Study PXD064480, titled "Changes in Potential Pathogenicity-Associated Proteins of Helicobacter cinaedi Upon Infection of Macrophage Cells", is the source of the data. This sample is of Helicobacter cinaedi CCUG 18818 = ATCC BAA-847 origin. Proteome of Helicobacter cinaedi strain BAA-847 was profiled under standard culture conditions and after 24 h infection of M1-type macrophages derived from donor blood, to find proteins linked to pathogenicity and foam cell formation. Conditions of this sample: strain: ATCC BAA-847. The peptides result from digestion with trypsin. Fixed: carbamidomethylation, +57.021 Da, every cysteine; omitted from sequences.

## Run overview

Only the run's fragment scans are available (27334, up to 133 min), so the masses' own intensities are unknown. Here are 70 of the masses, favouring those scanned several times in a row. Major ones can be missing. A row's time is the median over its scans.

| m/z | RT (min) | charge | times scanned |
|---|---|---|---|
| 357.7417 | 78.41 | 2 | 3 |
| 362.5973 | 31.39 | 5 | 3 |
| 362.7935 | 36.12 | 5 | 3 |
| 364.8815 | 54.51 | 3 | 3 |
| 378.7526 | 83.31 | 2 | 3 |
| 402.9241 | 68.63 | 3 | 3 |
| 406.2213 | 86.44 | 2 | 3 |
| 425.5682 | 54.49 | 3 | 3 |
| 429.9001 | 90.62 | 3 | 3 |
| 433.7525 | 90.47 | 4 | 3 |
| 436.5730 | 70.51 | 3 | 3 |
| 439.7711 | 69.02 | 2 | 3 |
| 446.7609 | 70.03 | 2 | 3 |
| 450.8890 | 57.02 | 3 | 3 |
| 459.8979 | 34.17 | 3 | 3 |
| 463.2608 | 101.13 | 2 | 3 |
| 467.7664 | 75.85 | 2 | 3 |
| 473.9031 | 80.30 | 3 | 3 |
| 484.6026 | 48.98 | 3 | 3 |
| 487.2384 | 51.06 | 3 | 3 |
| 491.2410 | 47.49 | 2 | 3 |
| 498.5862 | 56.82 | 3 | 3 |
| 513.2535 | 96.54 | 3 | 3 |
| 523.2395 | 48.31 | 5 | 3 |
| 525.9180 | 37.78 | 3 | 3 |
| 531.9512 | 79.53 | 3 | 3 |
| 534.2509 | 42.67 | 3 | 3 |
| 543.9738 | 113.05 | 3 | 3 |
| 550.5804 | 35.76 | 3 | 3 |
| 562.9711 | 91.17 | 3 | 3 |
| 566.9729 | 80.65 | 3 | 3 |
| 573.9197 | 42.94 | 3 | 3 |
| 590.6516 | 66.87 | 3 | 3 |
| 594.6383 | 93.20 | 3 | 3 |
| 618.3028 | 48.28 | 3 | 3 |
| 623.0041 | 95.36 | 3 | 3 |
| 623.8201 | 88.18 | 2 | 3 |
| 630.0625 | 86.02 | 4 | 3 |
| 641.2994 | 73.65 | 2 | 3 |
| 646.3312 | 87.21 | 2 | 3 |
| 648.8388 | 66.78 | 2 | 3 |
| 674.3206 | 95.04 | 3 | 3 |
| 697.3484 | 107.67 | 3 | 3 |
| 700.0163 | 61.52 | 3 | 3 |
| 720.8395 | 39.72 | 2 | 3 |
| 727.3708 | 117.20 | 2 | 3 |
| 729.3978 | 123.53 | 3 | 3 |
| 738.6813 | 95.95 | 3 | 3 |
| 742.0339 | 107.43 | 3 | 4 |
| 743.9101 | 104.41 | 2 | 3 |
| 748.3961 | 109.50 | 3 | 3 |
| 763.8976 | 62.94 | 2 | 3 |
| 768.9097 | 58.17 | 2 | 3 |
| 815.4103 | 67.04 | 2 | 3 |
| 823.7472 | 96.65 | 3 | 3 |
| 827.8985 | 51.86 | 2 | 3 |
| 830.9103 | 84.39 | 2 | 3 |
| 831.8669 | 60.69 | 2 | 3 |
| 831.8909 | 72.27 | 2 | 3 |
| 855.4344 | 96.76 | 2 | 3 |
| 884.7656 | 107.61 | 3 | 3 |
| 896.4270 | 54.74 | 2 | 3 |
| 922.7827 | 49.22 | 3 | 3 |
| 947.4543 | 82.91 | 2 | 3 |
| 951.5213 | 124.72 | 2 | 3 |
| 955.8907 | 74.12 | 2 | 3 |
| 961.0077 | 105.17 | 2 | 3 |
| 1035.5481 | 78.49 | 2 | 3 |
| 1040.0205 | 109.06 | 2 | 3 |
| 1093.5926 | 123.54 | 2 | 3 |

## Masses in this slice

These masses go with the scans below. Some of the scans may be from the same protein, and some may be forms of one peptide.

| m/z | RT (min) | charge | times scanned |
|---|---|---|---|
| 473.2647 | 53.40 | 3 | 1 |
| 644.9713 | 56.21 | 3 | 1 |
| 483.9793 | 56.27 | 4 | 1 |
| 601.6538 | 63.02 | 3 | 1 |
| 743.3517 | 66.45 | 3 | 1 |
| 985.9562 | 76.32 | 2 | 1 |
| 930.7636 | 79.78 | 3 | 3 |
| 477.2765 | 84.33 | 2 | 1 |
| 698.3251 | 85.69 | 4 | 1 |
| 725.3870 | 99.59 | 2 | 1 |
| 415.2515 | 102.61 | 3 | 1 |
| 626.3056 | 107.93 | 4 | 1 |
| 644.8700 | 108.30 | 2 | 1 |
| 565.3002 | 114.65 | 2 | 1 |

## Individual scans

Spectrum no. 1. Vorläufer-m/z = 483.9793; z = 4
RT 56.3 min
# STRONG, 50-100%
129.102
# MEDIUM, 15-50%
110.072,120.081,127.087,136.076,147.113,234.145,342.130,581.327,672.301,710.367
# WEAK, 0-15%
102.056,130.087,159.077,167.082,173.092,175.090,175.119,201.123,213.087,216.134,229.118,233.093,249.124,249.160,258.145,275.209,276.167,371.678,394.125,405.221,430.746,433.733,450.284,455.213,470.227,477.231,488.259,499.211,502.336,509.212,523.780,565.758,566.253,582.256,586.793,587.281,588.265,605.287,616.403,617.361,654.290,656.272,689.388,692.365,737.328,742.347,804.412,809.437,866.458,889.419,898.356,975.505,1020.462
Proposed peptide: AMKPDEIQMFHQQDSK, 99%
Protein: Uncharacterized protein (HCBAA847_1446, A0AAI8MNC9)
Ions assigned:
102.06: Imm-E
110.07: Imm-H
120.08: Imm-F
129.10: y1-H2O
130.09: y1-NH3
147.11: y1
175.09: y3++
216.13: y2-H2O
234.15: y2
342.13: int PDE
371.68: y6++
455.21: int PDEI
470.23: int KPDE
477.23: y4
509.21: int HQQD
565.76: y9-H2O++
566.25: y9-NH3++
587.28: y5-H2O
588.27: y5-NH3
605.29: y5
654.29: b6-H2O
672.30: b6
742.35: y6
889.42: y7
1020.46: y8

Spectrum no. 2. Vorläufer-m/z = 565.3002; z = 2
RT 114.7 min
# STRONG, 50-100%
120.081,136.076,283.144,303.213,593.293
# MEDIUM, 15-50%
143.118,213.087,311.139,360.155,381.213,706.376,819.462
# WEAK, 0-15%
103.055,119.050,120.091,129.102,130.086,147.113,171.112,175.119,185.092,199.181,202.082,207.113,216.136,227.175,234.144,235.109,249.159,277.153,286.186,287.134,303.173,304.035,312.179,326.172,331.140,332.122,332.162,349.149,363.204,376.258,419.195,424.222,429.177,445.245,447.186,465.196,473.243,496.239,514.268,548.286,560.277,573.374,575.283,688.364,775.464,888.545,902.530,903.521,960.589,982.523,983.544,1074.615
Proposed peptide: FYLLPDFSK, 99%
Protein: Transporter (HCBAA847_1703, A0AAI8MNM8)
Ions assigned:
120.08: Imm-F
129.10: y1-H2O
130.09: y1-NH3
136.08: Imm-Y
147.11: y1
185.09: int PD-CO
199.18: int LL-CO
207.11: int FS-CO
213.09: int PD
216.14: y2-H2O
227.18: int LL
234.14: y2
235.11: int FS
249.16: int YL-CO
277.15: int YL
283.14: a2
311.14: b2
326.17: int LPD
360.16: int PDF
363.20: y3-H2O
381.21: y3
424.22: b3
447.19: int PDFS
496.24: y4
575.28: y5-H2O
593.29: y5
688.36: y6-H2O
706.38: y6
819.46: y7
982.52: y8

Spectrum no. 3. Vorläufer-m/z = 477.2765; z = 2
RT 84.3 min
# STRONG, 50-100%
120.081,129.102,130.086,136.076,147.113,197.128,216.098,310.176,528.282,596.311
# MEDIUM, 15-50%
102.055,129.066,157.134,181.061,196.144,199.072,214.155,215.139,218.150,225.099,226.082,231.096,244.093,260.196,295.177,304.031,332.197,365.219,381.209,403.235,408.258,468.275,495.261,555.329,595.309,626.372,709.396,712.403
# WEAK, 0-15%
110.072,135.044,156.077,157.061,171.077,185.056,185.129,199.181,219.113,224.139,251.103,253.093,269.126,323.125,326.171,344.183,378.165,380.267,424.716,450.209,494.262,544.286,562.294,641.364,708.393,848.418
Proposed peptide: QIAIFAYK, 99%
Protein: Uncharacterized protein (HCBAA847_1446, A0AAI8MNC9)
Ions assigned:
120.08: Imm-F
129.10: y1-H2O
130.09: y1-NH3
136.08: Imm-Y
147.11: y1
214.16: a2
224.14: b2-H2O
295.18: b3-H2O
310.18: y2
332.20: int AIF
381.21: y3
403.24: int AIFA
408.26: b4-H2O
468.28: prec-H2O++
495.26: int IFAY
528.28: y4
555.33: b5-H2O
626.37: b6-H2O
641.36: y5
712.40: y6

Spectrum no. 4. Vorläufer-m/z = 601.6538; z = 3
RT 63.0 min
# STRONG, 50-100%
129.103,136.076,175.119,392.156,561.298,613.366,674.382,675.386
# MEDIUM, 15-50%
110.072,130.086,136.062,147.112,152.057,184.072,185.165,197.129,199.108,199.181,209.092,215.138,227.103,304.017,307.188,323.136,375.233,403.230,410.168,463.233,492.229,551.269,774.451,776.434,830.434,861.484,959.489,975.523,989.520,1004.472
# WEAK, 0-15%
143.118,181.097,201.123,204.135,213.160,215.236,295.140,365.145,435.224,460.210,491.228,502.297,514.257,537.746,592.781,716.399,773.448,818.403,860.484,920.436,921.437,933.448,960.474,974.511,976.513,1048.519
Proposed peptide: LIHKDYQEYPILDR, 90%
Protein: Uncharacterized protein (HCBAA847_1446, A0AAI8MNC9)
Ions assigned:
110.07: Imm-H
136.08: Imm-Y
175.12: y1
199.18: a2
307.19: y5++
403.23: y3
514.26: b8++
613.37: y5
776.43: y6
Probably mixed in: EPGGSVIGESLR [z=2] - b2 227.10, y3 375.23, y5 561.30, y6 674.38, y7 773.45, y8 860.48

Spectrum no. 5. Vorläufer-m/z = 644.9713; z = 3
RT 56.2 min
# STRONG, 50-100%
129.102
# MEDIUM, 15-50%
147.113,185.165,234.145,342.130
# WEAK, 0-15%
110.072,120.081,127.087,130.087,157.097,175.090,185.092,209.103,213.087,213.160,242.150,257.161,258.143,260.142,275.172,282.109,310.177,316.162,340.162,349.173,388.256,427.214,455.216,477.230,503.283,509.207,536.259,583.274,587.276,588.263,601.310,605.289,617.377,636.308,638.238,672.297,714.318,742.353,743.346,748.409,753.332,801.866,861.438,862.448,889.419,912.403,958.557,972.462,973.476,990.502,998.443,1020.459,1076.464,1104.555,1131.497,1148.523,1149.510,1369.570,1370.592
The same neutral mass as scan 1, at another charge and at about the same time. The peaks in common include that scan's y1, y2, y3++, y4, y5, y6, y7 and y8.
Proposed peptide: AMKPDEIQMFHQQDSK, 99%
Protein: Uncharacterized protein (HCBAA847_1446, A0AAI8MNC9)
Ions assigned:
110.07: Imm-H
120.08: Imm-F
129.10: y1-H2O
130.09: y1-NH3
147.11: y1
175.09: y3++
234.15: y2
342.13: int PDE
349.17: y3
455.22: int PDEI
477.23: y4
583.27: int PDEIQ
587.28: y5-H2O
588.26: y5-NH3
605.29: y5
672.30: b6
714.32: int PDEIQM
742.35: y6
753.33: y12++
801.87: y13++
889.42: y7
1020.46: y8
1131.50: y9-NH3
1148.52: y9

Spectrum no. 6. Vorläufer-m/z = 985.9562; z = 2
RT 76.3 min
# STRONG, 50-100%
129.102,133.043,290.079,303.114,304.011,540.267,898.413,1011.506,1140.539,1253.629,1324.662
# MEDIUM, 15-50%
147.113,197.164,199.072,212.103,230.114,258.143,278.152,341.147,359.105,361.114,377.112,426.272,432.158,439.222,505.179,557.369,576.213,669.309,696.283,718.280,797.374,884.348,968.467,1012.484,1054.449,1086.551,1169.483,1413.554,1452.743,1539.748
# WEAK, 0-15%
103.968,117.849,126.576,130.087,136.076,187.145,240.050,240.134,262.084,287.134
Proposed peptide: AACESQALEITQETYEK, 99%
Protein: Uncharacterized protein (HCBAA847_1446, A0AAI8MNC9)
Ions assigned:
129.10: y1-H2O
130.09: y1-NH3
133.04: Imm-C(cam)
136.08: Imm-Y
147.11: y1
212.10: int TQ-H2O
230.11: int TQ
258.14: y2-H2O
287.13: int SQA
290.08: int CE
303.11: b3
359.11: int CES-H2O
377.11: int CES
432.16: b4
439.22: y3
540.27: y4
669.31: y5
718.28: b7
797.37: y6
898.41: y7
1011.51: y8
1140.54: y9
1253.63: y10
1324.66: y11
1452.74: y12
1539.75: y13

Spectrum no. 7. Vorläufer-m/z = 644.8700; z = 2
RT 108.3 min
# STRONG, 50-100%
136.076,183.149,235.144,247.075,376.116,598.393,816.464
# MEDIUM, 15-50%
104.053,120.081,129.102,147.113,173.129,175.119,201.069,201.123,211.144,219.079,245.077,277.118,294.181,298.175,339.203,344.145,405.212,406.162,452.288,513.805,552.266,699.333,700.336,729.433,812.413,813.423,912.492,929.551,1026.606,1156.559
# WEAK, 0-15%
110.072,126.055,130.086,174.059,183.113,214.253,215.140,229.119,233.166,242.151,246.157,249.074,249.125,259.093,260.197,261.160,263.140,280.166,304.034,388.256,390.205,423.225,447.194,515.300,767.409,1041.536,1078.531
Proposed peptide: VYPLSMPIQIK, 99%
Protein: Uncharacterized protein (HCBAA847_1446, A0AAI8MNC9)
Ions assigned:
104.05: Imm-M
129.10: y1-H2O
130.09: y1-NH3
136.08: Imm-Y
147.11: y1
235.14: a2
260.20: y2
263.14: b2
280.17: int PLS-H2O
298.18: int PLS
339.20: int PIQ
388.26: y3
452.29: int PIQI
513.81: y9++
598.39: y5
729.43: y6
816.46: y7
929.55: y8
1026.61: y9
Probably mixed in: MDEVIFEEFK [z=2] - b2 247.08, y2 294.18, b3 376.12, y3 423.23, y4 552.27, y5 699.33

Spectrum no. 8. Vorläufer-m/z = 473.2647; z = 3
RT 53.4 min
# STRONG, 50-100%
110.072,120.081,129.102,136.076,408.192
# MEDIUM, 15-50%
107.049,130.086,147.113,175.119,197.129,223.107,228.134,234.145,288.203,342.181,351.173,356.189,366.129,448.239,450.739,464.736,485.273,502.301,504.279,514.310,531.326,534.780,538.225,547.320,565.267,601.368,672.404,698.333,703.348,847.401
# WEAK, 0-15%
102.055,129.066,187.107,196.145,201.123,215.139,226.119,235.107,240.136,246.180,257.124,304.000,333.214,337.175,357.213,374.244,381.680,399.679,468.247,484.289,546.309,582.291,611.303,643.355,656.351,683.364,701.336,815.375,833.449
Proposed peptide: QKLDNFAVQQVK, 99%
Protein: Uncharacterized protein (HCBAA847_1446, A0AAI8MNC9)
Ions assigned:
120.08: b2-H2O++
129.10: y1-H2O
130.09: y1-NH3
147.11: y1
240.14: b2-NH3
246.18: y2
357.21: y3-NH3
374.24: y3
468.25: b4-NH3
484.29: y4-H2O
485.27: b4
502.30: y4
582.29: b5-NH3
601.37: y5
672.40: y6

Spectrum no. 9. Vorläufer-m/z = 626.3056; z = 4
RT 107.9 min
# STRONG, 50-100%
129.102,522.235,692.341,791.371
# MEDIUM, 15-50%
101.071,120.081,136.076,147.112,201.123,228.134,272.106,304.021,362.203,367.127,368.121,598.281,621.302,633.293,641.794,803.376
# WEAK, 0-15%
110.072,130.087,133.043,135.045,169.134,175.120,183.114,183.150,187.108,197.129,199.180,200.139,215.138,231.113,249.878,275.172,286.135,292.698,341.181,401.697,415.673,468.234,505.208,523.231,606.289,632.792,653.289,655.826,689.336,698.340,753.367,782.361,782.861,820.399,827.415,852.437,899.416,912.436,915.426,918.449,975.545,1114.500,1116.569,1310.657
Proposed peptide: no confident match

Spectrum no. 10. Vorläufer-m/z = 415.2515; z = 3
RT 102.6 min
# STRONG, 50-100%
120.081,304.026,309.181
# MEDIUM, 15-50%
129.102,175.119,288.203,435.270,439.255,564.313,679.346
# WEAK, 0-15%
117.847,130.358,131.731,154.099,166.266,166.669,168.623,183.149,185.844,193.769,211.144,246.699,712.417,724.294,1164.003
Proposed peptide: LKPLLDEFLR, 99%
Protein: Uncharacterized protein (HCBAA847_0426, A0AAI8MLA3)
Ions assigned:
120.08: Imm-F
175.12: y1
288.20: y2
435.27: y3
439.26: int PLLD
564.31: y4
679.35: y5

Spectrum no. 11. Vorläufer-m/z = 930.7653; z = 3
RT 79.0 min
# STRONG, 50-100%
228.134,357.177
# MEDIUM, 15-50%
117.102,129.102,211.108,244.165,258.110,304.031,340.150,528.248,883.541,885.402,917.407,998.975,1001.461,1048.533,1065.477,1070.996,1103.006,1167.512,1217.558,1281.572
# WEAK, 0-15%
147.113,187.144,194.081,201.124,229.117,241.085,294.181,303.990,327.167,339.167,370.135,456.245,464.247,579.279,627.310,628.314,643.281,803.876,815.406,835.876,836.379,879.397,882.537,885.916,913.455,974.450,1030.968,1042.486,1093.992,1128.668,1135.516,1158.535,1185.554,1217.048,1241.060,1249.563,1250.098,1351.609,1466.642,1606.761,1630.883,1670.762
Proposed peptide: VQEVEGSGGIYGFDASKGEHVDSM(ox)FK at M+1, 90%
Protein: Chaperonin GroEL (groEL, A0AAI8QI73)
Ions assigned:
129.10: y1-H2O
147.11: y1
201.12: int EV-CO
211.11: b2-NH3
228.13: b2
229.12: int EV
258.11: int QE
294.18: y2
339.17: b3-H2O
340.15: b3-NH3
357.18: b3
456.25: b4
464.25: y4-CH4SO
528.25: y4
579.28: y5-CH4SO
643.28: y5
803.88: y15-CH4SO++
815.41: y7-CH4SO
835.88: y15++
836.38: y15++ 13C
879.40: y7
917.41: y16++
998.98: y19-CH4SO++
1001.46: y9-CH4SO
1030.97: y19++
1065.48: y9
1071.00: y21-CH4SO++
1093.99: y21-H2O++
1103.01: y21++
1135.52: y22-CH4SO++
1158.54: b12-H2O
1167.51: y22++
1217.05: y23++
1217.56: y23++ 13C
1281.57: y24++
1351.61: y12
1466.64: y13
1670.76: y15

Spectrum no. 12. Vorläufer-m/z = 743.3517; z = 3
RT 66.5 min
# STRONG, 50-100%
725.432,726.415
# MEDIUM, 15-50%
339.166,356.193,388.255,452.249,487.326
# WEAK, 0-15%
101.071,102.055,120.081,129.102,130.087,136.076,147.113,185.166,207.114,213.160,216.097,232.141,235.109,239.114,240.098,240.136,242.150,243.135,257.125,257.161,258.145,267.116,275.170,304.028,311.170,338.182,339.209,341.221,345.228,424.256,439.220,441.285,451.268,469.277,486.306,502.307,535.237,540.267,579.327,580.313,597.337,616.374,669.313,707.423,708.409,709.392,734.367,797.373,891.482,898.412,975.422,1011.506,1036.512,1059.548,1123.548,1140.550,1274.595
Relative to scan 6, the neutral mass is about 257.14 Da heavier. Shared peaks include that scan's y1, y3, y4, y5, y6, y7, y8 and y9. Shifted by that mass: scan 6's b7 to 975.42 (b9 here).
Proposed peptide: EKAACESQALEITQETYEK, 90%
Protein: Uncharacterized protein (HCBAA847_1446, A0AAI8MNC9)
Ions assigned:
101.07: Imm-Q
102.06: a1
129.10: y1-H2O
130.09: y1-NH3
136.08: Imm-Y
147.11: y1
240.14: b2-H2O
258.15: b2
311.17: b3-H2O
439.22: y3
540.27: y4
669.31: y5
797.37: y6
898.41: y7
975.42: b9
1011.51: y8
1140.55: y9

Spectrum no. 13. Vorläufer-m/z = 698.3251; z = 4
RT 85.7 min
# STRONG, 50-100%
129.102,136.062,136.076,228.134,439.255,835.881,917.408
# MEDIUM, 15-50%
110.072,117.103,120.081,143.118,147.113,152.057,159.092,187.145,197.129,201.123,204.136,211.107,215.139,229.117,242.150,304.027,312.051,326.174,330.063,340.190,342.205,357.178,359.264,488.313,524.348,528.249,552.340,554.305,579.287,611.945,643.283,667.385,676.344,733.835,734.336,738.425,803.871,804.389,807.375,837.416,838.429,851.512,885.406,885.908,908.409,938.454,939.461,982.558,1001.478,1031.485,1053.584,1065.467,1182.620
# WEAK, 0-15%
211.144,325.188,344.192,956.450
Proposed peptide: VQEVEGSGGIYGFDASKGEHVDSM(ox)FK at M+1, 90%
Protein: Chaperonin GroEL (groEL, A0AAI8QI73)
Ions assigned:
110.07: Imm-H
120.08: Imm-F
129.10: y1-H2O
136.08: Imm-Y
147.11: y1
211.11: b2-NH3
228.13: b2
344.19: int ASKG
357.18: b3
528.25: y4
611.95: y16+++
643.28: y5
733.84: y13++
734.34: y13++ 13C
807.38: y14++
835.88: y15++
885.41: y16-CH4SO++
885.91: y16-CH4SO++ 13C
908.41: y16-H2O++
917.41: y16++
938.45: b10-H2O
939.46: b10-H2O 13C
1065.47: y9

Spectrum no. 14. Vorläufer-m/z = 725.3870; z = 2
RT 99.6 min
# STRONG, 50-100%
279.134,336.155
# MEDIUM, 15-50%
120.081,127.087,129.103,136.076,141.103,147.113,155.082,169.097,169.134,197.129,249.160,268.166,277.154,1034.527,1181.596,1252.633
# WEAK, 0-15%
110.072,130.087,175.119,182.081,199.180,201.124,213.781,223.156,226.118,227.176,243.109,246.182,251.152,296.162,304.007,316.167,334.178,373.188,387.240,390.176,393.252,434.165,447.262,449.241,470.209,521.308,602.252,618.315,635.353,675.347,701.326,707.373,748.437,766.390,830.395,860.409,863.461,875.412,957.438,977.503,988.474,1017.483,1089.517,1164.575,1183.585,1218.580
Proposed peptide: VPAFGNDINQFVK at M+1, 90%
Protein: Uncharacterized protein (HCBAA847_1446, A0AAI8MNC9)
Ions assigned:
120.08: Imm-F
129.10: y1-H2O
130.09: y1-NH3
147.11: y1
169.13: a2
197.13: b2
246.18: y2
268.17: b3
316.17: int PAF
373.19: int PAFG
390.18: int NQF
393.25: y3
434.17: int FGND
521.31: y4
635.35: y5
675.35: y12++
701.33: b7
748.44: y6
863.46: y7
977.50: y8
1034.53: y9
1164.58: y10-NH3
1181.60: y10
1252.63: y11

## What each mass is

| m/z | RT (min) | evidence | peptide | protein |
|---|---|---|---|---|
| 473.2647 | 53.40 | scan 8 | QKLDNFAVQQVK | Uncharacterized protein (A0AAI8MNC9) |
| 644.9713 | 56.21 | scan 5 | AMKPDEIQMFHQQDSK | Uncharacterized protein (A0AAI8MNC9) |
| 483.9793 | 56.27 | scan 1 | AMKPDEIQMFHQQDSK | Uncharacterized protein (A0AAI8MNC9) |
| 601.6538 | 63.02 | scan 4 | LIHKDYQEYPILDR | Uncharacterized protein (A0AAI8MNC9) |
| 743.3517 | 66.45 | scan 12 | EKAACESQALEITQETYEK | Uncharacterized protein (A0AAI8MNC9) |
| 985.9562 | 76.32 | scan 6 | AACESQALEITQETYEK | Uncharacterized protein (A0AAI8MNC9) |
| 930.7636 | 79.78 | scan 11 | VQEVEGSGGIYGFDASKGEHVDSM(ox)FK at M+1 | groEL |
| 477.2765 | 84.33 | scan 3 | QIAIFAYK | Uncharacterized protein (A0AAI8MNC9) |
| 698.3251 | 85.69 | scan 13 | VQEVEGSGGIYGFDASKGEHVDSM(ox)FK at M+1 | groEL |
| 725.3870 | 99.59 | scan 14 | VPAFGNDINQFVK at M+1 | Uncharacterized protein (A0AAI8MNC9) |
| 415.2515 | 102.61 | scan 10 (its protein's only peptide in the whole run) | LKPLLDEFLR | Uncharacterized protein (A0AAI8MLA3) (rests on one peptide) |
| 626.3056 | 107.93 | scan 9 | no label | - |
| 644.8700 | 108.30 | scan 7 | VYPLSMPIQIK | Uncharacterized protein (A0AAI8MNC9) |
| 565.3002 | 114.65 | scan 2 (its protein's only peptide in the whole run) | FYLLPDFSK | Transporter (A0AAI8MNM8) (rests on one peptide) |

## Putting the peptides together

- Scans 1, 3, 4, 5, 6, 7, 8, 12 and 14: 8 peptides of Uncharacterized protein (HCBAA847_1446, A0AAI8MNC9). These scans cover residues 65-83, 274-287, 307-318, 367-382, 453-460, 612-624 and 883-893 of its 895 residues.